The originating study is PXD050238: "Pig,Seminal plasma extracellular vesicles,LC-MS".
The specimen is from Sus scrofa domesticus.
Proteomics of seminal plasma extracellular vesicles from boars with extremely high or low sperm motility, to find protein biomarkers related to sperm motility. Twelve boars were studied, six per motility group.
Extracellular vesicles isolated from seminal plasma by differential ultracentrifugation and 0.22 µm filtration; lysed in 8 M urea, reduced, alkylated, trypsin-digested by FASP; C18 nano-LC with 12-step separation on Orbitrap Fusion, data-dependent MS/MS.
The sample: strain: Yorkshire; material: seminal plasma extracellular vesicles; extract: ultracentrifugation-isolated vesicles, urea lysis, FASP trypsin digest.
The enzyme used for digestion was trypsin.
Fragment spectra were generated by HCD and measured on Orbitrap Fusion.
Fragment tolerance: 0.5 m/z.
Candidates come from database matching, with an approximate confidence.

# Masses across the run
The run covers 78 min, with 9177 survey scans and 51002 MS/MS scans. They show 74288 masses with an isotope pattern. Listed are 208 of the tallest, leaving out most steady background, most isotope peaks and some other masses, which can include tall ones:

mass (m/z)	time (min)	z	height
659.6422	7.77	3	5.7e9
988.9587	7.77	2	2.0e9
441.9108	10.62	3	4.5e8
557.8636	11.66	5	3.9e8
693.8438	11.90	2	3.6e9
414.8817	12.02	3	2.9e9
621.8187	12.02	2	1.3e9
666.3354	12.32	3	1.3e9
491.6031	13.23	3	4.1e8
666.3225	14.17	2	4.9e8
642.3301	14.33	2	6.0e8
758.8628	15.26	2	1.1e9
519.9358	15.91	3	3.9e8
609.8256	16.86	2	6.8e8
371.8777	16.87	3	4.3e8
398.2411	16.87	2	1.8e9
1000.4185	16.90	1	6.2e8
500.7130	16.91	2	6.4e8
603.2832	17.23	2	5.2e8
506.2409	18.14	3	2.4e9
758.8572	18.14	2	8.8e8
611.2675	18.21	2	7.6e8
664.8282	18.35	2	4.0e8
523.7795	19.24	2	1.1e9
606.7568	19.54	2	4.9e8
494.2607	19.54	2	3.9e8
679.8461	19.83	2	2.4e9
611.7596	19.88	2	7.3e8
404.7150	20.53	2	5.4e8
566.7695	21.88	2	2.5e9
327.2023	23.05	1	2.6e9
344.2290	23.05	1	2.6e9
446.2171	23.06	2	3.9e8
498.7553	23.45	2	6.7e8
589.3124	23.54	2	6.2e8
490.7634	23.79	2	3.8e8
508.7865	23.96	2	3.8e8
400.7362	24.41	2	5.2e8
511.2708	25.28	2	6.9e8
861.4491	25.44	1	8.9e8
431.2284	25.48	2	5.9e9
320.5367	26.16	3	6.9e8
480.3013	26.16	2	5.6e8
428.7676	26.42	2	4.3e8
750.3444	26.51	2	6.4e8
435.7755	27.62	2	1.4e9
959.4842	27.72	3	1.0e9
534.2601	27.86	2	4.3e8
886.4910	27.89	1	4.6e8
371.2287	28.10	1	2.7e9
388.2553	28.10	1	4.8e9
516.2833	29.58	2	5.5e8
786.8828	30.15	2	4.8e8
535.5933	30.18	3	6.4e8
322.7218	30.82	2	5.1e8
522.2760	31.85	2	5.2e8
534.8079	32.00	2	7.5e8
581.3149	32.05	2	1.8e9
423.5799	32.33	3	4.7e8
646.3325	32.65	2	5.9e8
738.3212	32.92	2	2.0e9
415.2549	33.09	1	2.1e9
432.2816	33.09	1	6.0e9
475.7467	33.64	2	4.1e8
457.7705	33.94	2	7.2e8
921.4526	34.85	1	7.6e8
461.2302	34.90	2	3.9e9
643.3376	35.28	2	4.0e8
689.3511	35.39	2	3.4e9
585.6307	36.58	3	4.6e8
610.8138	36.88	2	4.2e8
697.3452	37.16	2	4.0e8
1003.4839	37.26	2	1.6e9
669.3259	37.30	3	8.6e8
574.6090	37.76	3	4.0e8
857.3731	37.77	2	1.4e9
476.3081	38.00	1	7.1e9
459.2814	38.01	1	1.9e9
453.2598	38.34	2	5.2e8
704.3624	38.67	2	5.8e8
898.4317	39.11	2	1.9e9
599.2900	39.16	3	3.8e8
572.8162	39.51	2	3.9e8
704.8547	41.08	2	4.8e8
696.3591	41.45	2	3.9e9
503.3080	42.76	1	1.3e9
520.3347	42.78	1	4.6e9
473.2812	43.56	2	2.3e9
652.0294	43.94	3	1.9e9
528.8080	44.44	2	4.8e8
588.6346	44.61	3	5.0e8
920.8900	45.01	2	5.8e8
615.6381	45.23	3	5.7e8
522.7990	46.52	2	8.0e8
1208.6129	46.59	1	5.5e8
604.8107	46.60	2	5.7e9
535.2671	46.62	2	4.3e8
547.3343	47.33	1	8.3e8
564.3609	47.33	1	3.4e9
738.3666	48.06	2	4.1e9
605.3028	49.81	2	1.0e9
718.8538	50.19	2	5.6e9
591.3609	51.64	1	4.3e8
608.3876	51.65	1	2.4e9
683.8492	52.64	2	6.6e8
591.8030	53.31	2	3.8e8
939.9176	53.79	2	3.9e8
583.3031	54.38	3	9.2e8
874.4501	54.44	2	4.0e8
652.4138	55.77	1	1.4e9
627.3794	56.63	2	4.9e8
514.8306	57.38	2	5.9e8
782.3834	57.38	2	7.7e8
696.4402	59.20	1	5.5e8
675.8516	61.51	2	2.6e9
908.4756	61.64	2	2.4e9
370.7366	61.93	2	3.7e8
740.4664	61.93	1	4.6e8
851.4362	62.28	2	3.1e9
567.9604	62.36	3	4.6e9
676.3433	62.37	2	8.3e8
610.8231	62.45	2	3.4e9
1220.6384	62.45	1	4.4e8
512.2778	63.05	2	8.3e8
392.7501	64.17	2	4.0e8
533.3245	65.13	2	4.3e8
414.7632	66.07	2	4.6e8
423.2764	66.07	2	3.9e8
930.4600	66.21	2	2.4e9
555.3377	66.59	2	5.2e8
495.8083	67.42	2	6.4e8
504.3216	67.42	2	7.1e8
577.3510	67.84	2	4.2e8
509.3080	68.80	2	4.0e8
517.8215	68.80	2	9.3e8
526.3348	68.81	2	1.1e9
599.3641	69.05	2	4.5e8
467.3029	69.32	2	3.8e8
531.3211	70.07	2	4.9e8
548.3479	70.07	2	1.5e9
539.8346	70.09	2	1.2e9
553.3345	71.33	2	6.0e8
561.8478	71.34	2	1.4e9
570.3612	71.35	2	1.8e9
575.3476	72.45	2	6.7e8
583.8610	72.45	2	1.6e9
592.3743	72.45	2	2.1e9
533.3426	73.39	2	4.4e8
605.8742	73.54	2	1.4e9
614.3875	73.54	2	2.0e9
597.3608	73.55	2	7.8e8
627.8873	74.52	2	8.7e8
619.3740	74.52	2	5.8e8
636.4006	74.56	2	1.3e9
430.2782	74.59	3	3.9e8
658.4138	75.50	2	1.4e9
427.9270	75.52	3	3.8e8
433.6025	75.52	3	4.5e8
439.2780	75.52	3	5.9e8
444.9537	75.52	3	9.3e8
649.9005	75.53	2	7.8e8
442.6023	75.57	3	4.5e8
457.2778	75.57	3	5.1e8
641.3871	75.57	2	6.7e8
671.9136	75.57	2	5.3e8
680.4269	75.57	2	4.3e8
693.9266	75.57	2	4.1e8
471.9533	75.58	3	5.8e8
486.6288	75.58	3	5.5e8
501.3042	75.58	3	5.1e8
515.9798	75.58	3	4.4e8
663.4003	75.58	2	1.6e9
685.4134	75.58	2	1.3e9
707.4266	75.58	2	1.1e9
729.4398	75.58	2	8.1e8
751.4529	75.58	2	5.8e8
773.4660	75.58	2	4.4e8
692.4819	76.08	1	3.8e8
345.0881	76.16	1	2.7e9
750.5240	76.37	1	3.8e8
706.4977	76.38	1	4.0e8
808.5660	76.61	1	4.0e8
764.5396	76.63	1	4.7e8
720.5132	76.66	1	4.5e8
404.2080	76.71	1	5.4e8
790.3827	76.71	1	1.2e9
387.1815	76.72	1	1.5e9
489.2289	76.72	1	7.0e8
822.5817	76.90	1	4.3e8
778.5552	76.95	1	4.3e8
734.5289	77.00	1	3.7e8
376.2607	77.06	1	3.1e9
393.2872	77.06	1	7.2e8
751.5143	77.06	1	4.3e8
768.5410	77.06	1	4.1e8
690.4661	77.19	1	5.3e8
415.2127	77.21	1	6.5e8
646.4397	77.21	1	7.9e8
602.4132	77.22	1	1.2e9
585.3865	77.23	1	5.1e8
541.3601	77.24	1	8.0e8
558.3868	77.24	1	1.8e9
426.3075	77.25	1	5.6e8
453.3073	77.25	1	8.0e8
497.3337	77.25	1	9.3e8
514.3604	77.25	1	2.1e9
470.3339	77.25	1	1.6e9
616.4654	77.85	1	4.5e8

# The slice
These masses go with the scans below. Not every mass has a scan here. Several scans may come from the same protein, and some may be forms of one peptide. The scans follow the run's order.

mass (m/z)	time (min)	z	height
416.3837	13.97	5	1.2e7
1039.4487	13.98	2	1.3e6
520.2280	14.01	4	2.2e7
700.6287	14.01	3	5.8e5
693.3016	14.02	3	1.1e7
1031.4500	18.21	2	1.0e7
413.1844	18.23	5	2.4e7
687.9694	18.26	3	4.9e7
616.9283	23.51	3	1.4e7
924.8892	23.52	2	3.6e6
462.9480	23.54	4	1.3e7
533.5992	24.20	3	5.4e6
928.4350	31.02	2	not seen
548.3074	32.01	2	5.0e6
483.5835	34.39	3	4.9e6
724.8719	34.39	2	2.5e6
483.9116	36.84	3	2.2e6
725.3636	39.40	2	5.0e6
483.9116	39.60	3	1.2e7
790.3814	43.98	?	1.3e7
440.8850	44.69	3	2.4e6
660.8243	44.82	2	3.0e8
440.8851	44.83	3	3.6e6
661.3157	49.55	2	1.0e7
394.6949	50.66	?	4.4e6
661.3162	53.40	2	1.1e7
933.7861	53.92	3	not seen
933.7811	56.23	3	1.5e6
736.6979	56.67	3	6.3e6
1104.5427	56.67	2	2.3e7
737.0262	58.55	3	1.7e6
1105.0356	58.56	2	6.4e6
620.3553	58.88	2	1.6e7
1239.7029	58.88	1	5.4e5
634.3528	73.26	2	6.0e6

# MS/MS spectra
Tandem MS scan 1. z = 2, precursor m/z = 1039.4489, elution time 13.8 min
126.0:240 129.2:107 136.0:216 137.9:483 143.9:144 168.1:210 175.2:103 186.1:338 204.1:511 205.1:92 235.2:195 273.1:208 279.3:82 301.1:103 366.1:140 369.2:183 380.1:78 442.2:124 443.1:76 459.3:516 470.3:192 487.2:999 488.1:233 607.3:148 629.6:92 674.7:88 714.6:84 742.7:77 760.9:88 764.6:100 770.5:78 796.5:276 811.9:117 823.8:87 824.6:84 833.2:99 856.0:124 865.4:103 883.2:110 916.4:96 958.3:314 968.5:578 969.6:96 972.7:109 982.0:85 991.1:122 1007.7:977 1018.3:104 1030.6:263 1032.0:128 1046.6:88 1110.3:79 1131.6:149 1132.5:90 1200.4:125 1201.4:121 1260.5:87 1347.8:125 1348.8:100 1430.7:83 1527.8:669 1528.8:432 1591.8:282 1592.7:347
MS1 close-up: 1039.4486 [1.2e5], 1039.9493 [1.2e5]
Candidate sequences:
#1 DAYHPM(ox)SEYPTYHTHGR (99%)
Marked peaks: Imm-Y at 136.0; y1 at 175.2; y3 at 369.2; a4 at 459.3; y4 at 470.3; b4 at 487.2; b4+i at 488.1; y5 at 607.3; y6 at 770.5; y13²⁺ at 796.5; y8 at 968.5; y8+i at 969.6; y16²⁺ at 982.0; prec-H2O²⁺ at 1030.6; b9 at 1110.3; y9 at 1131.6; y9+i at 1132.5; y10 at 1260.5; y11 at 1347.8; y11+i at 1348.8; y13 at 1591.8; y13+i at 1592.7

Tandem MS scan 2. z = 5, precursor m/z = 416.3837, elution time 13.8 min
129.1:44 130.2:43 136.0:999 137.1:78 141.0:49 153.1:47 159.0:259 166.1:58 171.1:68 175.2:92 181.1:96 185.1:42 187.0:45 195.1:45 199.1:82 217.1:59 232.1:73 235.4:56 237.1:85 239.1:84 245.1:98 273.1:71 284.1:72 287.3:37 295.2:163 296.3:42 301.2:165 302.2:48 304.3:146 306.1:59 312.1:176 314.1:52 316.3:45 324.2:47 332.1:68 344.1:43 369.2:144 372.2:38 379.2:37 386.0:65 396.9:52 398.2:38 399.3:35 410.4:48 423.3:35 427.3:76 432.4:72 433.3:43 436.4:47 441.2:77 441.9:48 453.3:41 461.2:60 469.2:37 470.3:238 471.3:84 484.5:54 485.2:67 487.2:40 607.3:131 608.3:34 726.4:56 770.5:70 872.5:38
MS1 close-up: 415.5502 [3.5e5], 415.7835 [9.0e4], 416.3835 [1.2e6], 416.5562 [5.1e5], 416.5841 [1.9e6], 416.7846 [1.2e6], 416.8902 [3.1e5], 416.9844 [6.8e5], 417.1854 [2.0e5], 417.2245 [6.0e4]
Same neutral mass as scan 1, at another charge and at about the same time. The peaks in common include that scan's b4, y1, y3, y4, y5 and y6.
Candidate sequences:
#1 DAYHPM(ox)SEYPTYHTHGR (99%)
Marked peaks: Imm-Y at 136.0; y1 at 175.2; y2 at 232.1; y5²⁺ at 304.3; b3-H2O at 332.1; y3 at 369.2; b4-H2O at 469.2; y4 at 470.3; y4+i at 471.3; b4 at 487.2; y5 at 607.3; y5+i at 608.3; y6 at 770.5

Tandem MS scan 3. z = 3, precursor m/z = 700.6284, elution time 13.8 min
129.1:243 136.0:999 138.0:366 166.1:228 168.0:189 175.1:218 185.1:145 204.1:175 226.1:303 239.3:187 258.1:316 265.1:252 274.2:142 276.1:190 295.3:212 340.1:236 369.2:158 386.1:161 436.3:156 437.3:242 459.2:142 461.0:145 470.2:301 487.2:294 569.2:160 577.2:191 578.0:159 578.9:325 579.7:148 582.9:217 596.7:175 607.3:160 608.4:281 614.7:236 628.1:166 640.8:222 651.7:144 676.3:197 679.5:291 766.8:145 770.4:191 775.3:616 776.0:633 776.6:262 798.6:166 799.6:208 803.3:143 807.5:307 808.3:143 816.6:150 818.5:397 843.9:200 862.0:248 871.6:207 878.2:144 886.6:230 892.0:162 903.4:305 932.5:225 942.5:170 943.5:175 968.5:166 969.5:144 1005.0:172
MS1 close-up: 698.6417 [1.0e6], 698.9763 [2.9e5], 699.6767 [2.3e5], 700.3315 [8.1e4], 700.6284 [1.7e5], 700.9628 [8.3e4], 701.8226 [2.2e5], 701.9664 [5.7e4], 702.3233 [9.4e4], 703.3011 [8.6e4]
Compared with scan 1, this peptide measures about 21.98 Da heavier. Recurring here: that scan's b4, y1, y3, y4, y5, y6 and y8. Moved by the same mass, divided by the ion's charge: that scan's y13²⁺ to 807.5.
Candidate sequences:
#1 DAYHPM(ox)SEYPTYHTHGR and a sodium ion in place of a proton (+21.982 Da), position not fixed by the fragments (90%)
Marked peaks: Imm-Y at 136.0; y1 at 175.1; y3 at 369.2; y7²⁺ at 436.3; y4 at 470.2; b4 at 487.2; y5 at 607.3; y6 at 770.4; y13²⁺ at 807.5; b7 at 818.5; y7 at 871.6; y8 at 968.5

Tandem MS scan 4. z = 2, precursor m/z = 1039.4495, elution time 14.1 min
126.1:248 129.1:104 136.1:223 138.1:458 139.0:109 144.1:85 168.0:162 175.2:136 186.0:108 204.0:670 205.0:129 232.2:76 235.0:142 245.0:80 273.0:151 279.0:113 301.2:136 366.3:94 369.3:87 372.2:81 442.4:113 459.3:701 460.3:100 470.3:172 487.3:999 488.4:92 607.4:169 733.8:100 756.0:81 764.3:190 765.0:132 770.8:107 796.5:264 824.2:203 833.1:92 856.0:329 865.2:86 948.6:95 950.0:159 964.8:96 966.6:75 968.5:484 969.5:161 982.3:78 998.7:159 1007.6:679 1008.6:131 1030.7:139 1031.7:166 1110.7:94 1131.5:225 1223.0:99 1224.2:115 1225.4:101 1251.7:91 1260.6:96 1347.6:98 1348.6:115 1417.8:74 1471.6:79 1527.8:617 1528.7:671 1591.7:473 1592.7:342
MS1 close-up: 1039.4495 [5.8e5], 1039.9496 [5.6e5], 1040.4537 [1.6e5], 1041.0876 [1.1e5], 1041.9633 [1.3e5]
Same precursor as scan 1 and at about the same time. The peaks in common include that scan's y5, y8, y9, y10, y11, y13, y13²⁺ and y16²⁺.
Candidate sequences:
#1 DAYHPM(ox)SEYPTYHTHGR (99%)
Marked peaks: Imm-Y at 136.1; y1 at 175.2; y2 at 232.2; y3 at 369.3; a4 at 459.3; y4 at 470.3; b4 at 487.3; b4+i at 488.4; y5 at 607.4; y13²⁺ at 796.5; y8 at 968.5; y8+i at 969.5; y16²⁺ at 982.3; prec-H2O²⁺ at 1030.7; y9 at 1131.5; y10 at 1260.6; y11 at 1347.6; b12 at 1471.6; y13 at 1591.7; y13+i at 1592.7

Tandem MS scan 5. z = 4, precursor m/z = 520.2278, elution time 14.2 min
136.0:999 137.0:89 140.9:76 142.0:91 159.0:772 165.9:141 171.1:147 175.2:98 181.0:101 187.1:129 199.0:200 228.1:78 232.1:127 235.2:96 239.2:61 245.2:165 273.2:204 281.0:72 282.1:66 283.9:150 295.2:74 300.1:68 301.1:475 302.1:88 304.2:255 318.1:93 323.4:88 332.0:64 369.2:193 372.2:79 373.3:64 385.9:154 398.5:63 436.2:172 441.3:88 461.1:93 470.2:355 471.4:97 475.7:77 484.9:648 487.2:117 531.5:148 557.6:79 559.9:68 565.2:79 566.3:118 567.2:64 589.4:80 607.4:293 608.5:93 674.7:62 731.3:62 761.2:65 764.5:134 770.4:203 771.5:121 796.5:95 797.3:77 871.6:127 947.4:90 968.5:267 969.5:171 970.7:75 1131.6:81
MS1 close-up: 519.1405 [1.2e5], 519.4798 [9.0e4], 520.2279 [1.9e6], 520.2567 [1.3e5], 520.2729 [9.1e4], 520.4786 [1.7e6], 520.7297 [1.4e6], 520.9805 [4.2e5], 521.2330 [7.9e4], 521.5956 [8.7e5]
Same neutral mass as scan 2, in a different charge state and at about the same time. The peaks in common include that scan's b4, y1, y2, y3, y4, y5, y5²⁺ and y6.
Candidate sequences:
#1 DAYHPM(ox)SEYPTYHTHGR (99%)
Marked peaks: Imm-Y at 136.0; a2 at 159.0; y1 at 175.2; b2 at 187.1; y2 at 232.1; y5²⁺ at 304.2; y3 at 369.2; y6²⁺ at 385.9; y7²⁺ at 436.2; y4 at 470.2; y4+i at 471.4; y8²⁺ at 484.9; b4 at 487.2; y13³⁺ at 531.5; y9²⁺ or b5-H2O at 566.3; y5-H2O at 589.4; y5 at 607.4; y5+i at 608.5; b6 at 731.3; y6 at 770.4; y6+i at 771.5; y13²⁺ at 796.5; b8 at 947.4; y8 at 968.5; y8+i at 969.5; y9 at 1131.6

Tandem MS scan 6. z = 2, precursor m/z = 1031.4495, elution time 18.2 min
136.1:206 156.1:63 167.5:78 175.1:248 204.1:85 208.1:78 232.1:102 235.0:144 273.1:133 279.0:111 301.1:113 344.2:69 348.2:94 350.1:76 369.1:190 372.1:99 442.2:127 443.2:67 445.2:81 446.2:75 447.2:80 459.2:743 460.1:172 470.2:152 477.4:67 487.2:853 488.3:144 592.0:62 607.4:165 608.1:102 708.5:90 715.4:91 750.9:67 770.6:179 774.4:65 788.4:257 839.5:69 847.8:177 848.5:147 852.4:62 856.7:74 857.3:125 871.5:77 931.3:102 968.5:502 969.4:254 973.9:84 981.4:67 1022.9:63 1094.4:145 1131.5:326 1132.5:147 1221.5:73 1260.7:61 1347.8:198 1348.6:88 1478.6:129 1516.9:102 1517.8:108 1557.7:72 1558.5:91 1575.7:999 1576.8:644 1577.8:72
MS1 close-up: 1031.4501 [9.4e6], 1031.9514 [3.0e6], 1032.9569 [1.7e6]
Against scan 5, the neutral mass is about 16.00 Da lighter. The peaks in common include that scan's y1, y2, y3, y4, y5, y6, y8 and y9. Shifted by that mass, divided by the ion's charge: scan 5's b6 to 715.4, b8 to 931.3, y13²⁺ to 788.4.
Candidate sequences:
#1 DAYHPMSEYPTYHTHGR (99%)
Marked peaks: Imm-Y at 136.1; y1 at 175.1; y2 at 232.1; b3 at 350.1; y3 at 369.1; a4 at 459.2; y4 at 470.2; b4 at 487.2; b4+i at 488.3; y5 at 607.4; b6 at 715.4; y6 at 770.6; a7 at 774.4; y13²⁺ at 788.4; y14²⁺ at 857.3; y7 at 871.5; b8 at 931.3; y8 at 968.5; y8+i at 969.4; y16²⁺ at 973.9; b9 at 1094.4; y9 at 1131.5; y9+i at 1132.5; y10 at 1260.7; y11 at 1347.8; y11+i at 1348.6; y12 at 1478.6; y13-H2O at 1557.7; y13 at 1575.7; y13+i at 1576.8

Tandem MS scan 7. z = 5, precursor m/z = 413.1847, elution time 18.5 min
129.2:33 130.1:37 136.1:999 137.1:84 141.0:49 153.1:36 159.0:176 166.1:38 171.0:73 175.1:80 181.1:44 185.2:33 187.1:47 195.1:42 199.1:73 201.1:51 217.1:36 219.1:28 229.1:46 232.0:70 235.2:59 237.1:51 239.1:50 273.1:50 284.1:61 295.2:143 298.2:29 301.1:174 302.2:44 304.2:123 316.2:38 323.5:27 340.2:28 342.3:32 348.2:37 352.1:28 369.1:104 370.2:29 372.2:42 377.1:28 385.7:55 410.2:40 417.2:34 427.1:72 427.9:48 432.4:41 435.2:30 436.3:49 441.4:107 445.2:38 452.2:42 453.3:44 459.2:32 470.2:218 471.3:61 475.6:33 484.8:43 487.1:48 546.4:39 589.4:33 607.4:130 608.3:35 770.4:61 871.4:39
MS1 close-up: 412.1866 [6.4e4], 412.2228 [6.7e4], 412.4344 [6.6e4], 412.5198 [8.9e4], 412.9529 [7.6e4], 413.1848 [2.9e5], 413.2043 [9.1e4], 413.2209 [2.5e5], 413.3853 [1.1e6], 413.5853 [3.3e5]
The same neutral mass as scan 6, in a different charge state and at about the same time. Recurring here: scan 6's b4, y1, y2, y3, y4, y5, y6 and y7.
Candidate sequences:
#1 DAYHPMSEYPTYHTHGR (99%)
Marked peaks: Imm-Y at 136.1; a2 at 159.0; y1 at 175.1; b2 at 187.1; y2 at 232.0; y5²⁺ at 304.2; y3 at 369.1; y3+i at 370.2; y4 at 470.2; y4+i at 471.3; y8²⁺ at 484.8; b4 at 487.1; y5 at 607.4; y5+i at 608.3; y6 at 770.4; y7 at 871.4

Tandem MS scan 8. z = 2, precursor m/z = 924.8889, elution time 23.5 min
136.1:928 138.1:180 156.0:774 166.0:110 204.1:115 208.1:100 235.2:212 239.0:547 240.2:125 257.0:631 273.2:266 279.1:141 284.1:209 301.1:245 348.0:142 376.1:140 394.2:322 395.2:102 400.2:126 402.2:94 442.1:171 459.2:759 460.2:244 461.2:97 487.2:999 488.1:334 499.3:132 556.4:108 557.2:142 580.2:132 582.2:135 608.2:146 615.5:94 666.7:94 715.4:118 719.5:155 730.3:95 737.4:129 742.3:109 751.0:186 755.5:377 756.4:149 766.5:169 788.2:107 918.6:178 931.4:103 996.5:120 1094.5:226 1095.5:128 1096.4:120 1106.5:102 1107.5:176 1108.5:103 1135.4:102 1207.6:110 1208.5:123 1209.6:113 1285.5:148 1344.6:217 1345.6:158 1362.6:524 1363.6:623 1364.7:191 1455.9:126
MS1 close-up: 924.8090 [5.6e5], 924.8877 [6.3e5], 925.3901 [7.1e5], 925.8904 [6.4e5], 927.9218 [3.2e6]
Against scan 6, this peptide measures about 213.12 Da lighter. Recurring here: that scan's b4, b6, b8 and b9. Moved by the same mass: scan 6's y3 to 156.0 (y1 here), y4 to 257.0 (y2 here), y5 to 394.2 (y3 here), y6 to 557.2 (y4 here), y8 to 755.5 (y6 here).
Candidate sequences:
#1 DAYHPMSEYPTYHTH (99%)
Marked peaks: Imm-Y at 136.1; y1-H2O at 138.1; y1 at 156.0; y2-H2O at 239.0; y2 at 257.0; y3-H2O at 376.1; y3 at 394.2; y3+i at 395.2; a4 at 459.2; b4 at 487.2; b4+i at 488.1; a5 at 556.4; y4 at 557.2; b6 at 715.4; y6-H2O at 737.4; y6 at 755.5; y6+i at 756.4; y7 at 918.6; b8 at 931.4; b9 at 1094.5; b9+i at 1095.5; y11-H2O at 1344.6; y11-H2O+i at 1345.6; y11 at 1362.6

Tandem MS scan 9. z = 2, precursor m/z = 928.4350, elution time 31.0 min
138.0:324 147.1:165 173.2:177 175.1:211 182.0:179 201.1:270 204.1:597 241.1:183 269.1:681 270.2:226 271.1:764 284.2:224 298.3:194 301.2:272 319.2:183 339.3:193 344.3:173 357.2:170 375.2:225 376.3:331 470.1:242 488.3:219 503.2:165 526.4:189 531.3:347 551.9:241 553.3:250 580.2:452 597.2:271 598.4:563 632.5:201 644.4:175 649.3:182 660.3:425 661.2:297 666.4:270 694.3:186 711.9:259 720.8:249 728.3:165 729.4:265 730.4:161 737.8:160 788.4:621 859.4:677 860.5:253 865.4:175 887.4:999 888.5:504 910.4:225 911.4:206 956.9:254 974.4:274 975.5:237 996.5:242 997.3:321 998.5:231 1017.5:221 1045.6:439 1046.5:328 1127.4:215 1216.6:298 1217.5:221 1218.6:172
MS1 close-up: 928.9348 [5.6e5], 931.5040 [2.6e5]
Candidate sequences:
#1 RNPYEQVSAGNGGGSLSY (99%)
Marked peaks: y1 at 182.0; y2 at 269.1; b2 at 271.1; a4 at 503.2; y5 at 526.4; b4 at 531.3; b10²⁺ at 551.9; b5 at 660.3; b14²⁺ at 694.3; b6 at 788.4; a7 at 859.4; y10-NH3 at 865.4; b7 at 887.4; b7+i at 888.5; b8 at 974.4; a9 at 1017.5; b9 at 1045.6; b9+i at 1046.5; b11 at 1216.6; b11+i at 1217.5

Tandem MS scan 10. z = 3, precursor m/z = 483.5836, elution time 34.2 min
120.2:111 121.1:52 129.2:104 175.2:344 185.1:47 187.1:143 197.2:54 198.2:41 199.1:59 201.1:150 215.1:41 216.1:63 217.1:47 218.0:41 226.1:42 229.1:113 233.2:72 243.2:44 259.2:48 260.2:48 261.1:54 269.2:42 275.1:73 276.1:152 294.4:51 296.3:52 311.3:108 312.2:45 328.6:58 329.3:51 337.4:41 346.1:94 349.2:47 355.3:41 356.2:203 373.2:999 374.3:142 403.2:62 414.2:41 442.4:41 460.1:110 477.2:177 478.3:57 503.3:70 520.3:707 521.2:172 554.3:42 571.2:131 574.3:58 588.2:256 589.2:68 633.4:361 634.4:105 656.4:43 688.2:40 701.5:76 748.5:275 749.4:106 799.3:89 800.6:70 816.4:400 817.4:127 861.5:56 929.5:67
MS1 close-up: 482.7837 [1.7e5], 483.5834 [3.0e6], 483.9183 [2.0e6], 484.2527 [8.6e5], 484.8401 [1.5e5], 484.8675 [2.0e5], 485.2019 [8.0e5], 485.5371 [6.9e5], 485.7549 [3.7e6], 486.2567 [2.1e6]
Candidate sequences:
#1 KNC(cam)GQLDIFPTR (99%)
Marked peaks: Imm-F at 120.2; y1 at 175.2; y3²⁺ at 187.1; a2 at 215.1; b2-NH3 at 226.1; b2 at 243.2; y2 at 276.1; y3-H2O at 355.3; y3-NH3 at 356.2; y3 at 373.2; y3+i at 374.3; b3 at 403.2; b4 at 460.1; y4 at 520.3; y4+i at 521.2; b5-NH3 at 571.2; b5 at 588.2; b5+i at 589.2; y5 at 633.4; y5+i at 634.4; b6 at 701.5; y6 at 748.5; y6+i at 749.4; b7-NH3 at 799.3; b7 at 816.4; b7+i at 817.4; y7 at 861.5; b8 at 929.5

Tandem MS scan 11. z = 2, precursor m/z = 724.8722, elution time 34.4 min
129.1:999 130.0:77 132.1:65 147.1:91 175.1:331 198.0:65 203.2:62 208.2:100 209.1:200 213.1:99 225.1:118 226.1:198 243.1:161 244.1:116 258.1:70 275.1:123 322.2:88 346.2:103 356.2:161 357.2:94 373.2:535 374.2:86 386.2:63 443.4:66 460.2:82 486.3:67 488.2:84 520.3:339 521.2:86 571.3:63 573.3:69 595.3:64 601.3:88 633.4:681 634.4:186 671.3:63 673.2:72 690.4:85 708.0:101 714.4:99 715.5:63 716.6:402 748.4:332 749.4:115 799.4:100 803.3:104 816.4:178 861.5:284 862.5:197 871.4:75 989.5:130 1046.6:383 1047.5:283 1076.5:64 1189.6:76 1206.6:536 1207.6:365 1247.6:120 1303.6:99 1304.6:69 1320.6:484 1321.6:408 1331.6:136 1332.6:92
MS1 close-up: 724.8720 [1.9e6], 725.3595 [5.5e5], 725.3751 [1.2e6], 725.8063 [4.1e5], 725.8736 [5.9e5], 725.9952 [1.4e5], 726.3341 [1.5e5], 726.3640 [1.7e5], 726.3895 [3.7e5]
Same neutral mass as scan 10, at another charge and at about the same time. The peaks in common include that scan's b4, b7, y1, y3, y4, y5, y6 and y7.
Candidate sequences:
#1 KNC(cam)GQLDIFPTR (99%)
Marked peaks: y1 at 175.1; b2-H2O at 225.1; b2-NH3 at 226.1; b2 at 243.1; y2-H2O at 258.1; y3-NH3 at 356.2; y3 at 373.2; y3+i at 374.2; b3-NH3 at 386.2; b4 at 460.2; y8-H2O²⁺ at 486.3; y4 at 520.3; y4+i at 521.2; b5-NH3 at 571.3; y5 at 633.4; y5+i at 634.4; y6 at 748.4; y6+i at 749.4; b7-NH3 at 799.4; b7 at 816.4; y7 at 861.5; y7+i at 862.5; y8 at 989.5; y9 at 1046.6; y9+i at 1047.5; b9 at 1076.5; y10-NH3 at 1189.6; y10 at 1206.6; y10+i at 1207.6; y11-NH3 at 1303.6; y11-NH3+i at 1304.6; y11 at 1320.6; y11+i at 1321.6

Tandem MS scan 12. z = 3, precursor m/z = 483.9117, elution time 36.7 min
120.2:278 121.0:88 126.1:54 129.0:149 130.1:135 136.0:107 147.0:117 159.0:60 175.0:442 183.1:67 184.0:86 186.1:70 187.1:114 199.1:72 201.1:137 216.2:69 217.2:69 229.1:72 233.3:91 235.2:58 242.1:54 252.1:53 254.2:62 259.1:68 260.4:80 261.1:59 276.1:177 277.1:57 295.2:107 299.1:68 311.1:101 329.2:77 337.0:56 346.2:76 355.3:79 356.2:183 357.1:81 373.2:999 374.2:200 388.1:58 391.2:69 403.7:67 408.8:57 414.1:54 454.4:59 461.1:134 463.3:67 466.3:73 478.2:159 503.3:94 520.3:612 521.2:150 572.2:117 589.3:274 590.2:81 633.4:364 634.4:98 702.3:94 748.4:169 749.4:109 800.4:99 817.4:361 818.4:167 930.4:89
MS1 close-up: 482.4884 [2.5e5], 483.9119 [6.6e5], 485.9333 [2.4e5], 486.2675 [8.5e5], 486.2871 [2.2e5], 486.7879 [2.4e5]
Relative to scan 11, the neutral mass is about 0.98 Da heavier. Shared peaks include scan 11's y1, y3, y4, y5 and y6.
Candidate sequences:
#1 KN(deam)C(cam)GQLDIFPTR (95%)
Marked peaks: Imm-F at 120.2; y1 at 175.0; y3²⁺ at 187.1; a2 at 216.2; y2-NH3 at 259.1; y2 at 276.1; b5²⁺ at 295.2; y3-H2O at 355.3; y3-NH3 at 356.2; y3 at 373.2; y3+i at 374.2; b4 at 461.1; prec-H2O³⁺ at 478.2; y4-NH3 at 503.3; y4 at 520.3; y4+i at 521.2; b5-NH3 at 572.2; b5 at 589.3; b5+i at 590.2; y5 at 633.4; y5+i at 634.4; b6 at 702.3; y6 at 748.4; b7 at 817.4; b7+i at 818.4; b8 at 930.4

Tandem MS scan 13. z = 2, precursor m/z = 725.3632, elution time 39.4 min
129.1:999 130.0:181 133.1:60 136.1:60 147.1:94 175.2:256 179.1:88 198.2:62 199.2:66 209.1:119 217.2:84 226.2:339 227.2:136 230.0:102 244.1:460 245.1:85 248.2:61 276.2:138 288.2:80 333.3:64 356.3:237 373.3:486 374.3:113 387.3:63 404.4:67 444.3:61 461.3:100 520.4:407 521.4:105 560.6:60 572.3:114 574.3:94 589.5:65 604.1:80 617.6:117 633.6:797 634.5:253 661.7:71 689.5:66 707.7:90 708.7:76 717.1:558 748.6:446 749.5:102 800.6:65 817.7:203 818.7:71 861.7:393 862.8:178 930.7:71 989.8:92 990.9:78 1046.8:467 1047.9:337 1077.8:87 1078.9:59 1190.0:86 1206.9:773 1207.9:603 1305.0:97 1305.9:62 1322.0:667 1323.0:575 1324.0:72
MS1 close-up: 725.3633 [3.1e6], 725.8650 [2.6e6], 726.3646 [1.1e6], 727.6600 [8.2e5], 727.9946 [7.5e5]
The same neutral mass as scan 12, in a different charge state, but 3 min later. Recurring here: scan 12's b7, b8, y1, y2, y3, y4, y5 and y6.
Candidate sequences:
#1 KN(deam)C(cam)GQLDIFPTR (99%)
Marked peaks: y1 at 175.2; b2 at 244.1; y2 at 276.2; y3-NH3 at 356.3; y3 at 373.3; y3+i at 374.3; b3-NH3 at 387.3; b3 at 404.4; b4-NH3 at 444.3; b4 at 461.3; y4 at 520.4; y4+i at 521.4; b5-NH3 at 572.3; b5 at 589.5; y10²⁺ at 604.1; y5 at 633.6; y5+i at 634.5; y11²⁺ at 661.7; y6 at 748.6; y6+i at 749.5; b7-NH3 at 800.6; b7 at 817.7; b7+i at 818.7; y7 at 861.7; y7+i at 862.8; b8 at 930.7; y8 at 989.8; y9 at 1046.8; y9+i at 1047.9; b9 at 1077.8; b9+i at 1078.9; y10 at 1206.9; y10+i at 1207.9; y11 at 1322.0; y11+i at 1323.0

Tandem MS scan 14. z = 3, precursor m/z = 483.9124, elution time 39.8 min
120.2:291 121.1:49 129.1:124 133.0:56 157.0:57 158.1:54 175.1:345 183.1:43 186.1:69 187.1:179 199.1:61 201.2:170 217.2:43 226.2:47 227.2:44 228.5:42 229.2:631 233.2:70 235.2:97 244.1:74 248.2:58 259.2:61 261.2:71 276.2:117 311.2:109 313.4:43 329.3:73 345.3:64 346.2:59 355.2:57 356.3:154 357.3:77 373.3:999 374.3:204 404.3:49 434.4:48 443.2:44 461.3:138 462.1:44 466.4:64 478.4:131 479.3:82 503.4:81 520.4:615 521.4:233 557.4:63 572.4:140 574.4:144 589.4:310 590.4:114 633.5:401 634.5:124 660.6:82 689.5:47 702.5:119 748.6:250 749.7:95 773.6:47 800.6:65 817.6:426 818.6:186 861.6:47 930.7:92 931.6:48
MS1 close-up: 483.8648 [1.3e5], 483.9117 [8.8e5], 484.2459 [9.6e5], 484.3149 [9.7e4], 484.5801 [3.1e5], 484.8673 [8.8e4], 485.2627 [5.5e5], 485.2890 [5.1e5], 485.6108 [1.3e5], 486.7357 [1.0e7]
The same precursor as scan 12, but 3 min later. Recurring here: scan 12's b7, b8, y1, y2, y3, y4, y5 and y6.
Candidate sequences:
#1 KN(deam)C(cam)GQLDIFPTR (99%)
Marked peaks: Imm-F at 120.2; y1 at 175.1; b2-H2O at 226.2; y2 at 276.2; y3-NH3 at 356.3; y3 at 373.3; y3+i at 374.3; b3 at 404.3; b4-H2O at 443.2; b4 at 461.3; b4+i at 462.1; prec-H2O³⁺ at 478.4; y4-NH3 at 503.4; y4 at 520.4; y4+i at 521.4; b5-NH3 at 572.4; b5 at 589.4; b5+i at 590.4; y5 at 633.5; y5+i at 634.5; b6 at 702.5; y6 at 748.6; y6+i at 749.7; b7 at 817.6; b7+i at 818.6; y7 at 861.6; b8 at 930.7; b8+i at 931.6

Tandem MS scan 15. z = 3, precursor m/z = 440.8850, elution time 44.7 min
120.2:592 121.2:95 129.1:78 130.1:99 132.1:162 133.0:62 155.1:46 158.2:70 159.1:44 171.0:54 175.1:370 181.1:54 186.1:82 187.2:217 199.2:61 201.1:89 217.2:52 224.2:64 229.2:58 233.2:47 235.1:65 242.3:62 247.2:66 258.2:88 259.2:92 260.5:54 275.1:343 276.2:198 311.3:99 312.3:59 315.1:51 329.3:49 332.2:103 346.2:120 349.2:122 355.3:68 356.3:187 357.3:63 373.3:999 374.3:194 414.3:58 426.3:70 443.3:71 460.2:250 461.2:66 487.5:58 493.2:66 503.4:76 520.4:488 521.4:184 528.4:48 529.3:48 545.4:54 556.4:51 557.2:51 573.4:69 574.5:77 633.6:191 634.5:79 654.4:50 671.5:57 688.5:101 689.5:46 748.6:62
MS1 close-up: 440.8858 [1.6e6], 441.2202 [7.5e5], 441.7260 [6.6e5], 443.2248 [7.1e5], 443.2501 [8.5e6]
Compared with scan 10, the neutral mass is about 128.10 Da lighter. Shared peaks include scan 10's y1, y2, y3, y3²⁺, y4 and y5. Shifted by that mass: scan 10's b3 to 275.1 (b2 here), b4 to 332.2 (b3 here), b5 to 460.2 (b4 here), b6 to 573.4 (b5 here).
Candidate sequences:
#1 NC(cam)GQLDIFPTR (99%)
Marked peaks: Imm-F at 120.2; y1-NH3 at 158.2; y1 at 175.1; y3²⁺ at 187.2; a2 at 247.2; y2-H2O at 258.2; y2-NH3 at 259.2; b2 at 275.1; y2 at 276.2; b3-NH3 at 315.1; b3 at 332.2; y3-H2O at 355.3; y3-NH3 at 356.3; y3-NH3+i at 357.3; y3 at 373.3; y3+i at 374.3; b4 at 460.2; b4+i at 461.2; y4 at 520.4; y4+i at 521.4; b5 at 573.4; y5 at 633.6; y5+i at 634.5

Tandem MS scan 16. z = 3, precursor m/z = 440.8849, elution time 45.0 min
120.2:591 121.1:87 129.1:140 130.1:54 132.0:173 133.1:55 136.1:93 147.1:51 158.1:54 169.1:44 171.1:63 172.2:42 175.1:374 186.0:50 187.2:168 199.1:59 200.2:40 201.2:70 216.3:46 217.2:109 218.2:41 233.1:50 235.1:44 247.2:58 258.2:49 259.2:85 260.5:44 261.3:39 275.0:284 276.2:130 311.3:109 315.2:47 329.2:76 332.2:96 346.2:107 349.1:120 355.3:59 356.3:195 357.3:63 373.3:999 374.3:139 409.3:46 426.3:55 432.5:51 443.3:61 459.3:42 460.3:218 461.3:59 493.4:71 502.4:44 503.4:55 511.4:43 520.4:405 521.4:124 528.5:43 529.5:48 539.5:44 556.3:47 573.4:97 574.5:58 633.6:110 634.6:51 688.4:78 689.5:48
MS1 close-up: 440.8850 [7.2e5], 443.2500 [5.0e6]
The same precursor as scan 15 and at about the same time. Recurring here: that scan's b3, b4, b5, y1, y3, y3²⁺, y4 and y5.
Candidate sequences:
#1 NC(cam)GQLDIFPTR (99%)
Marked peaks: Imm-F at 120.2; y1 at 175.1; y3²⁺ at 187.2; a2 at 247.2; y2-NH3 at 259.2; b2 at 275.0; b3 at 332.2; y3-NH3 at 356.3; y3-NH3+i at 357.3; y3 at 373.3; y3+i at 374.3; b4 at 460.3; b4+i at 461.3; y4 at 520.4; y4+i at 521.4; b5 at 573.4; y5 at 633.6; y5+i at 634.6; b6 at 688.4

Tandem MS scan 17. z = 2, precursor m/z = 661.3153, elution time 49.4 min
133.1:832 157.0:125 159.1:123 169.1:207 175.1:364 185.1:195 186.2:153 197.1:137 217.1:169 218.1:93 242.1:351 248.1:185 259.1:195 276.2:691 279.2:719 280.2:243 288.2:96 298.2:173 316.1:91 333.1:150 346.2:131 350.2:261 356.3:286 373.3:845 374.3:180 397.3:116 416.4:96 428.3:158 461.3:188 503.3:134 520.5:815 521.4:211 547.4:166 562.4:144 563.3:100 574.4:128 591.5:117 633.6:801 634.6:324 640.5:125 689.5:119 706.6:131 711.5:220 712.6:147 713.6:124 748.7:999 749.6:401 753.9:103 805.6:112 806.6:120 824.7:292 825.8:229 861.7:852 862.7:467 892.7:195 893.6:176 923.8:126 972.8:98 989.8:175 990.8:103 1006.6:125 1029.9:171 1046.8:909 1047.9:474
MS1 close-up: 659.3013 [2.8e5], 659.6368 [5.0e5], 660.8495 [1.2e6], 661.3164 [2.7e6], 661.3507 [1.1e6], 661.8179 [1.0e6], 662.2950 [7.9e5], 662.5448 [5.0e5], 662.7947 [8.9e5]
Against scan 15, this peptide measures about 0.98 Da heavier. The peaks in common include scan 15's y1, y3, y4 and y5.
Candidate sequences:
#1 N(deam)C(cam)GQLDIFPTR (95%)
Marked peaks: y1 at 175.1; a2 at 248.1; b2-NH3 at 259.1; b2 or y2 at 276.2; b3-NH3 at 316.1; b3 at 333.1; y3 at 373.3; y3+i at 374.3; b4 at 461.3; y4 at 520.5; y4+i at 521.4; b5 at 574.4; y5 at 633.6; y5+i at 634.6; b6 at 689.5; y6 at 748.7; y6+i at 749.6; y7 at 861.7; y7+i at 862.7; y8 at 989.8; y8+i at 990.8; y9 at 1046.8; y9+i at 1047.9

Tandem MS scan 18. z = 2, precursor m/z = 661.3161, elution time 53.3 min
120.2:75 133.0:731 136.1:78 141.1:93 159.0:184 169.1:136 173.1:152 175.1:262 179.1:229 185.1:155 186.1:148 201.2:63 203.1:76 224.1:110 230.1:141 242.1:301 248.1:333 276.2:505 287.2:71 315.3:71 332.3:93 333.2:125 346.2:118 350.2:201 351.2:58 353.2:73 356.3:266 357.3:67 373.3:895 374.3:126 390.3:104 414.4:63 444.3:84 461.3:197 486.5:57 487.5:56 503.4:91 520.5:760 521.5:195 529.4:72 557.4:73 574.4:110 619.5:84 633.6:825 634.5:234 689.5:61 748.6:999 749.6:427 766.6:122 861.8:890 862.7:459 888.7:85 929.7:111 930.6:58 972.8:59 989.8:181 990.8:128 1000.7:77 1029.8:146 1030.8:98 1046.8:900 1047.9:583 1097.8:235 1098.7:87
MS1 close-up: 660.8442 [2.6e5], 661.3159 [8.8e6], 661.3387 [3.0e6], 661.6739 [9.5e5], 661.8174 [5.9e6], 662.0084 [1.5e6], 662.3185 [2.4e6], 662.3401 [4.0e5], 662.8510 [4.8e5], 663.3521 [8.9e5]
Same precursor as scan 17, but 4 min later. Recurring here: scan 17's y1, y3, y4, y5, y6, y7, y8 and y9.
Candidate sequences:
#1 N(deam)C(cam)GQLDIFPTR (85%)
#2 NC(cam)GQ(deam)LDIFPTR (10%)
Marked peaks, taking the likeliest candidate: Imm-F at 120.2; y1 at 175.1; a2 at 248.1; b2 or y2 at 276.2; b3-H2O at 315.3; b3 at 333.2; y3-NH3 at 356.3; y3-NH3+i at 357.3; y3 at 373.3; y3+i at 374.3; b4-NH3 at 444.3; b4 at 461.3; y8-H2O²⁺ at 486.5; y4-NH3 at 503.4; y4 at 520.5; y4+i at 521.5; b5-NH3 at 557.4; b5 at 574.4; y5 at 633.6; y5+i at 634.5; b6 at 689.5; y6 at 748.6; y6+i at 749.6; y7 at 861.8; y7+i at 862.7; y8-NH3 at 972.8; y8 at 989.8; y8+i at 990.8; y9 at 1046.8; y9+i at 1047.9

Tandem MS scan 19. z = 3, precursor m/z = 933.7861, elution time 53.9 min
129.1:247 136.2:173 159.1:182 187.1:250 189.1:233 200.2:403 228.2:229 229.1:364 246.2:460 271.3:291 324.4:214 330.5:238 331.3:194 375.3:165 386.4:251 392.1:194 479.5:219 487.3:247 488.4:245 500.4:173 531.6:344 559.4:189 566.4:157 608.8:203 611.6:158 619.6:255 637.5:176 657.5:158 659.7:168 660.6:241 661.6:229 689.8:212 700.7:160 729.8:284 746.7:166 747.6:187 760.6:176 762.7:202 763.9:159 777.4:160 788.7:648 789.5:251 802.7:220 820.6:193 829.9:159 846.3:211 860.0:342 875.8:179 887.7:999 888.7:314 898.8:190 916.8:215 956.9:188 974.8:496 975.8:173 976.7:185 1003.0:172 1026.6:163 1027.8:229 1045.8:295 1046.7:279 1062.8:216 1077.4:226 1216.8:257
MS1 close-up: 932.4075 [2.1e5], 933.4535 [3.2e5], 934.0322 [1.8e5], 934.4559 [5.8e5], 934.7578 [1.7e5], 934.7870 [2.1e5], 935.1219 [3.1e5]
Candidate sequences:
#1 RNPYEQVSAGNGGGSLSYSNLAATSANL isolated at M+1 (85%)
Marked peaks: y2 at 246.2; b2 at 271.3; b4 at 531.6; b12²⁺ at 637.5; b5 at 660.6; y8 at 760.6; b6 at 788.7; b7 at 887.7; b7+i at 888.7; b8 at 974.8; b8+i at 975.8; b9-H2O at 1027.8; b9 at 1045.8; b11 at 1216.8

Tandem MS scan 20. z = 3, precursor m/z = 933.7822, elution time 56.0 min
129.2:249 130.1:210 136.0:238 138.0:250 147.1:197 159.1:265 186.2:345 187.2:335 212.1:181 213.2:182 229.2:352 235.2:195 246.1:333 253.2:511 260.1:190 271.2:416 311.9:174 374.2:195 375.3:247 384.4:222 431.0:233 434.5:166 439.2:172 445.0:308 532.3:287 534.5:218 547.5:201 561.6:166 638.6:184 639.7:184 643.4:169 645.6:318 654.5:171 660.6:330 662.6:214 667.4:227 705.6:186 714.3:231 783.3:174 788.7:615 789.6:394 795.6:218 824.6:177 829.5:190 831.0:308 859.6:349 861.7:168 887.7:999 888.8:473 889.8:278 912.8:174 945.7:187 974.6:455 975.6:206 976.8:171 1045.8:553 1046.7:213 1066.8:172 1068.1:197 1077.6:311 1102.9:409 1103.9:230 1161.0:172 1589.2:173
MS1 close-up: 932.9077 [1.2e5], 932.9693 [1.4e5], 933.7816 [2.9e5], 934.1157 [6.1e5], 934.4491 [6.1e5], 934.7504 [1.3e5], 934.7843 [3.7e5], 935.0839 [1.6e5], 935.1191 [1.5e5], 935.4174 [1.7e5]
Relative to scan 9, the neutral mass is about 943.47 Da heavier. Recurring here: scan 9's b2, b5, b6, b7, b8 and b9.
Candidate sequences:
#1 RNPYEQVSAGN(deam)GGGSLSYSNLAATSANL (55%)
#2 RNPYEQVSAGNGGGSLSYSN(deam)LAATSANL (20%)
Marked peaks, taking the likeliest candidate: y2 at 246.1; b2 at 271.2; b5-NH3 at 643.4; b5 at 660.6; b6 at 788.7; b6+i at 789.6; b7 at 887.7; b7+i at 888.8; b8 at 974.6; b8+i at 975.6; b9 at 1045.8; b9+i at 1046.7; b10 at 1102.9; b10+i at 1103.9; b16 at 1589.2

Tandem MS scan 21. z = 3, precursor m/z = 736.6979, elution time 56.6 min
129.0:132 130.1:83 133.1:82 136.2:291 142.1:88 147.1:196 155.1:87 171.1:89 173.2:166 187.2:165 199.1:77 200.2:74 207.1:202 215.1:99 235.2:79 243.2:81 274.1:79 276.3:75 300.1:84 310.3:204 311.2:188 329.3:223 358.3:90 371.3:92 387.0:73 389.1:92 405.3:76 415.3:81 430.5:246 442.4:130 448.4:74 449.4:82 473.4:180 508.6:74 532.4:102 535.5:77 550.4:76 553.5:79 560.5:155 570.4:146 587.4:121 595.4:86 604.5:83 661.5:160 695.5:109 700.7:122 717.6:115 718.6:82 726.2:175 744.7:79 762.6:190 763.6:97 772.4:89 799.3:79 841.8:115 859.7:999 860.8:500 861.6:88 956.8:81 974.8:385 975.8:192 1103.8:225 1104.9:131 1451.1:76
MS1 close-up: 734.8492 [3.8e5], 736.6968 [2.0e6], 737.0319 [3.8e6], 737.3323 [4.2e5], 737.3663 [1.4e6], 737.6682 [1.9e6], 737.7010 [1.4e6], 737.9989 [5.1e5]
Candidate sequences:
#1 ITNLQFTSSLEDPTTSYYK (99%)
Marked peaks: Imm-Y at 136.2; y1 at 147.1; a2 at 187.2; b2 at 215.1; y2 at 310.3; b3 at 329.3; y7²⁺ at 430.5; b4 at 442.4; y3 at 473.4; y4 at 560.5; b5 at 570.4; y5 at 661.5; b6 at 717.6; y6-H2O at 744.7; y6 at 762.6; y6+i at 763.6; y7 at 859.7; y7+i at 860.8; y8 at 974.8; y8+i at 975.8; y9 at 1103.8; y9+i at 1104.9

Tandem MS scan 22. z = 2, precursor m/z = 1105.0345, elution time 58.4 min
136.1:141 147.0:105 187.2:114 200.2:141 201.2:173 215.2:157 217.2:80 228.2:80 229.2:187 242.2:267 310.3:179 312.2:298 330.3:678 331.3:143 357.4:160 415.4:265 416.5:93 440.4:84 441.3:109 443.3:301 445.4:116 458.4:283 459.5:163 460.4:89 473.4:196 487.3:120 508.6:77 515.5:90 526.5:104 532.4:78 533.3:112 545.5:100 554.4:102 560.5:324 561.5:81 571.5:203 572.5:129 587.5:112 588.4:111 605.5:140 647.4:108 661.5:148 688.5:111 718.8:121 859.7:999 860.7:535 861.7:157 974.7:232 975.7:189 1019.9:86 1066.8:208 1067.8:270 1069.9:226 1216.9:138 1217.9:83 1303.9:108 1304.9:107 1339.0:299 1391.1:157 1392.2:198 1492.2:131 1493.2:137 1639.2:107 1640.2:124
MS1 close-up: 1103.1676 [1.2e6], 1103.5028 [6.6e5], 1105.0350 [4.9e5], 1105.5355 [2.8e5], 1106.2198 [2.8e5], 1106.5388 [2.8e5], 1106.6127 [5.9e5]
Compared with scan 21, this peptide measures about 0.98 Da heavier. Recurring here: that scan's b2, y2, y3, y4, y5, y7 and y8.
Candidate sequences:
#1 ITN(deam)LQFTSSLEDPTTSYYK (99%)
Marked peaks: Imm-Y at 136.1; a2 at 187.2; b2 at 215.2; y3-H2O²⁺ at 228.2; y2 at 310.3; b3-H2O at 312.2; b3 at 330.3; a4 at 415.4; b4 at 443.3; y3 at 473.4; b5-NH3 at 554.4; y4 at 560.5; y4+i at 561.5; b5 at 571.5; y5 at 661.5; y7 at 859.7; y7+i at 860.7; y8 at 974.7; y10 at 1216.9; y10+i at 1217.9; y11 at 1303.9; y11+i at 1304.9

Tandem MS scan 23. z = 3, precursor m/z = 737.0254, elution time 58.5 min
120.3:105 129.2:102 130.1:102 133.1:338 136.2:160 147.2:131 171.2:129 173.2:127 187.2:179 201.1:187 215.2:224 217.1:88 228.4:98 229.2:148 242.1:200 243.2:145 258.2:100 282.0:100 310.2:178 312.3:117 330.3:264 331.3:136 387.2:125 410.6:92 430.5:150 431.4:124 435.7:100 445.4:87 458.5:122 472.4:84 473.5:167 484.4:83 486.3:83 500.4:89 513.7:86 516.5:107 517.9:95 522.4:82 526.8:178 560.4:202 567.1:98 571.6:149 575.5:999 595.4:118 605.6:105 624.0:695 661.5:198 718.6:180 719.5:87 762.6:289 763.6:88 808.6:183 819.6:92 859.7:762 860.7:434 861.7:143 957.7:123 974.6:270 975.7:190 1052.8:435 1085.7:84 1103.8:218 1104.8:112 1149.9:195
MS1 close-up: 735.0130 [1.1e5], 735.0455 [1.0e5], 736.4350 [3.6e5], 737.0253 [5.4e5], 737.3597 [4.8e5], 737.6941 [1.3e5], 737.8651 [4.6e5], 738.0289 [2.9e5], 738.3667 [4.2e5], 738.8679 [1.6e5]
The same neutral mass as scan 22, in a different charge state and at about the same time. The peaks in common include that scan's b3, b5, y2, y3, y4, y5, y7 and y8.
Candidate sequences:
#1 ITN(deam)LQFTSSLEDPTTSYYK (98%)
Marked peaks: Imm-F at 120.3; y1-H2O at 129.2; Imm-Y at 136.2; y1 at 147.2; a2 at 187.2; b2 at 215.2; y2 at 310.2; b3-H2O at 312.3; b3 at 330.3; y7²⁺ at 430.5; y3 at 473.5; y4 at 560.4; b5 at 571.6; y5 at 661.5; b6 at 718.6; b6+i at 719.5; y6 at 762.6; y6+i at 763.6; b7 at 819.6; y7 at 859.7; y7+i at 860.7; y8-NH3 at 957.7; y8 at 974.6; y8+i at 975.7; y9 at 1103.8; y9+i at 1104.8

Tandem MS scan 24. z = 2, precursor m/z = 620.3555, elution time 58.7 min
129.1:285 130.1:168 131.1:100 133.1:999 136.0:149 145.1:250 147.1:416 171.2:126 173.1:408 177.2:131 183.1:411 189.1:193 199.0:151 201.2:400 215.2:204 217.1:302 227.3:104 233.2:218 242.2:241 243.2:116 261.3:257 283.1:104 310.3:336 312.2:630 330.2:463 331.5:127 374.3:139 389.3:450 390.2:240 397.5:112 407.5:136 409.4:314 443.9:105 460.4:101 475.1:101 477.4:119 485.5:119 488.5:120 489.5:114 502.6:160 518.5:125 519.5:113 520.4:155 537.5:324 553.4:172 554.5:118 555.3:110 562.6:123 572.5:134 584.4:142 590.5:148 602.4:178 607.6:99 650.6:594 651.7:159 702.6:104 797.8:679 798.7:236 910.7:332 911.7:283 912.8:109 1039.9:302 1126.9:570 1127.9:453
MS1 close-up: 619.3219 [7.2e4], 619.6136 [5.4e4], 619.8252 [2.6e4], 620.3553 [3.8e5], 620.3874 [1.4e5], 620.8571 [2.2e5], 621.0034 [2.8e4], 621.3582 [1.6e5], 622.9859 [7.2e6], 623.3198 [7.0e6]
Candidate sequences:
#1 ISELFLQVYK (99%)
Marked peaks: Imm-Y at 136.0; y1 at 147.1; a2 at 173.1; b2-H2O at 183.1; b2 at 201.2; y2 at 310.3; b3-H2O at 312.2; b3 at 330.2; y3 at 409.4; y4-NH3 or y8²⁺ at 520.4; y4 at 537.5; b5-H2O at 572.5; b5 at 590.5; y5 at 650.6; y5+i at 651.7; y6 at 797.8; y6+i at 798.7; y7 at 910.7; y8 at 1039.9; y9 at 1126.9; y9+i at 1127.9

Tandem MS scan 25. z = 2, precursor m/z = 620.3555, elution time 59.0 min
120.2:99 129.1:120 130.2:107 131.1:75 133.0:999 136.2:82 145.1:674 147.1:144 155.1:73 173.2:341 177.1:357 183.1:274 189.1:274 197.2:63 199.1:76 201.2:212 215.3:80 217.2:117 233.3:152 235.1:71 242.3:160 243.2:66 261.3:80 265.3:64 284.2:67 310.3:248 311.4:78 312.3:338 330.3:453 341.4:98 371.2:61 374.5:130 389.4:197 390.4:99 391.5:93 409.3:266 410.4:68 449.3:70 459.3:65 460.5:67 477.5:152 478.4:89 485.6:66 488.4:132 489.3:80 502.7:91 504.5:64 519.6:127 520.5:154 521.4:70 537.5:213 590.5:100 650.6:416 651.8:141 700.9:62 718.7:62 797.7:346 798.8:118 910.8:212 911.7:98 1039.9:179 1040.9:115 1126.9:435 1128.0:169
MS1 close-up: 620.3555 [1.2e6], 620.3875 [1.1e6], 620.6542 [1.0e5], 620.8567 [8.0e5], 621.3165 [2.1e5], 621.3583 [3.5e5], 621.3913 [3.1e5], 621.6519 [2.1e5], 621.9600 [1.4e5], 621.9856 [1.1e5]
Same precursor as scan 24 and at about the same time. Shared peaks include scan 24's y2, y3, y4, y5, y6, y7, y8 and y9.
Candidate sequences:
#1 ISELFLQVYK (99%)
Marked peaks: Imm-F at 120.2; Imm-Y at 136.2; y1 at 147.1; a2 at 173.2; b2-H2O at 183.1; b2 at 201.2; y2 at 310.3; b3-H2O at 312.3; b3 at 330.3; y3 at 409.3; y3+i at 410.4; y4-H2O at 519.6; y4-NH3 or y8²⁺ at 520.5; y4 at 537.5; b5 at 590.5; y5 at 650.6; y5+i at 651.8; y6 at 797.7; y6+i at 798.8; y7 at 910.8; y7+i at 911.7; y8 at 1039.9; y8+i at 1040.9; y9 at 1126.9; y9+i at 1128.0

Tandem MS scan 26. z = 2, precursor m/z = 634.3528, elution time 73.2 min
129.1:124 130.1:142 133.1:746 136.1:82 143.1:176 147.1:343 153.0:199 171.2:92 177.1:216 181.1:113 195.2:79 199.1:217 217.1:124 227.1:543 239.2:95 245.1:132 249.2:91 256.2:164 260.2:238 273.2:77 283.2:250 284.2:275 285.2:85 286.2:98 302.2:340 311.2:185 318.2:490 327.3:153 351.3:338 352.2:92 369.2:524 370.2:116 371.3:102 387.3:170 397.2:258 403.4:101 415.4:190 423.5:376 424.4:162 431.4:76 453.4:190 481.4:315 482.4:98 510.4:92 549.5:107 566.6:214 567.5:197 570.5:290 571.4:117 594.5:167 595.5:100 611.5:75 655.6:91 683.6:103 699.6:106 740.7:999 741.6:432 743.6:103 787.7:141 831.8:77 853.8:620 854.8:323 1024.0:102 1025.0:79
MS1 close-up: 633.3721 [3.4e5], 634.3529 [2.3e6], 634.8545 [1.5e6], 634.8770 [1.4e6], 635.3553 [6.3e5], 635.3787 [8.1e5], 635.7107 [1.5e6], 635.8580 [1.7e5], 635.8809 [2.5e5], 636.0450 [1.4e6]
Candidate sequences:
#1 EDGLLGLFYIK (99%)
Marked peaks: Imm-Y at 136.1; y1 at 147.1; a2 at 217.1; b2-H2O at 227.1; b2 at 245.1; y2 at 260.2; b3-H2O at 284.2; b3 at 302.2; a4 at 387.3; b4-H2O at 397.2; b4 at 415.4; y3 at 423.5; b5-H2O at 510.4; y4 at 570.5; y4+i at 571.4; y5 at 683.6; y6 at 740.7; y6+i at 741.6; y7 at 853.8; y7+i at 854.8; y9 at 1024.0; y9+i at 1025.0

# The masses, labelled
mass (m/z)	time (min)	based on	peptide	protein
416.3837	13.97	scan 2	DAYHPM(ox)SEYPTYHTHGR	Mucin-1 (A0A8D1QS95)
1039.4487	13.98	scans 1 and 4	DAYHPM(ox)SEYPTYHTHGR	Mucin-1 (A0A8D1QS95)
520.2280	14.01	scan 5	DAYHPM(ox)SEYPTYHTHGR	Mucin-1 (A0A8D1QS95)
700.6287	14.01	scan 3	DAYHPM(ox)SEYPTYHTHGR plus a sodium ion in place of a proton (+21.982 Da), site not determined	Mucin-1 (A0A8D1QS95)
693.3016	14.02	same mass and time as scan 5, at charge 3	DAYHPM(ox)SEYPTYHTHGR	Mucin-1 (A0A8D1QS95)
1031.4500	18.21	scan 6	DAYHPMSEYPTYHTHGR	Mucin-1 (A0A8D1QS95)
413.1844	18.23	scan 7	DAYHPMSEYPTYHTHGR	Mucin-1 (A0A8D1QS95)
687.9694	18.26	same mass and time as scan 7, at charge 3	DAYHPMSEYPTYHTHGR	Mucin-1 (A0A8D1QS95)
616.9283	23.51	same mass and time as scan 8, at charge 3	DAYHPMSEYPTYHTH	Mucin-1 (A0A8D1QS95)
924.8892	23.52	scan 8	DAYHPMSEYPTYHTH	Mucin-1 (A0A8D1QS95)
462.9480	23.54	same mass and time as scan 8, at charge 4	DAYHPMSEYPTYHTH	Mucin-1 (A0A8D1QS95)
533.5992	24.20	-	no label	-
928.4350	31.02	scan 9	RNPYEQVSAGNGGGSLSY	Mucin-1 (A0A8D1QS95)
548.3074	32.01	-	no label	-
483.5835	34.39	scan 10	KNC(cam)GQLDIFPTR	Mucin-1 (A0A8D1QS95)
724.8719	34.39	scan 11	KNC(cam)GQLDIFPTR	Mucin-1 (A0A8D1QS95)
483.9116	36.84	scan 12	KN(deam)C(cam)GQLDIFPTR	Mucin-1 (A0A8D1QS95)
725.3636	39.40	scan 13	KN(deam)C(cam)GQLDIFPTR	Mucin-1 (A0A8D1QS95)
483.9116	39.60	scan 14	KN(deam)C(cam)GQLDIFPTR	Mucin-1 (A0A8D1QS95)
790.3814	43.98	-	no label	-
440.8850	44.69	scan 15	NC(cam)GQLDIFPTR	Mucin-1 (A0A8D1QS95)
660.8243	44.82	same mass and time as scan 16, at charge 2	NC(cam)GQLDIFPTR	Mucin-1 (A0A8D1QS95)
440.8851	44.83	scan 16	NC(cam)GQLDIFPTR	Mucin-1 (A0A8D1QS95)
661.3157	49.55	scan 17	N(deam)C(cam)GQLDIFPTR	Mucin-1 (A0A8D1QS95)
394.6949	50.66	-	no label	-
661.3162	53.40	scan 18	N(deam)C(cam)GQLDIFPTR (site uncertain)	Mucin-1 (A0A8D1QS95)
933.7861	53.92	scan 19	RNPYEQVSAGNGGGSLSYSNLAATSANL isolated at M+1	Mucin-1 (A0A8D1QS95)
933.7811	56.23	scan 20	RNPYEQVSAGN(deam)GGGSLSYSNLAATSANL (uncertain)	Mucin-1 (A0A8D1QS95), if the peptide is right
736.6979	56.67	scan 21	ITNLQFTSSLEDPTTSYYK	Mucin-1 (A0A8D1QS95)
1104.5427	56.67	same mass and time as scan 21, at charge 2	ITNLQFTSSLEDPTTSYYK	Mucin-1 (A0A8D1QS95)
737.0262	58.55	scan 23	ITN(deam)LQFTSSLEDPTTSYYK	Mucin-1 (A0A8D1QS95)
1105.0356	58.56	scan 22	ITN(deam)LQFTSSLEDPTTSYYK	Mucin-1 (A0A8D1QS95)
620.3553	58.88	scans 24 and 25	ISELFLQVYK	Mucin-1 (A0A8D1QS95)
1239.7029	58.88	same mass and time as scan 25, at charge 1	ISELFLQVYK	Mucin-1 (A0A8D1QS95)
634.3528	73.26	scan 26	EDGLLGLFYIK	Mucin-1 (A0A8D1QS95)

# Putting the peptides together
- Scans 1, 2, 3, 4, 5, 6, 7, 8, 9, 10, 11, 12, 13, 14, 15, 16, 17, 18, 19, 21, 22, 23, 24, 25 and 26: 9 peptides of Mucin-1 (A0A8D1QS95). These scans cover residues 650-668, 674-694, 788-816 and 825-852 of its 852 residues. Scan 20 may belong here too.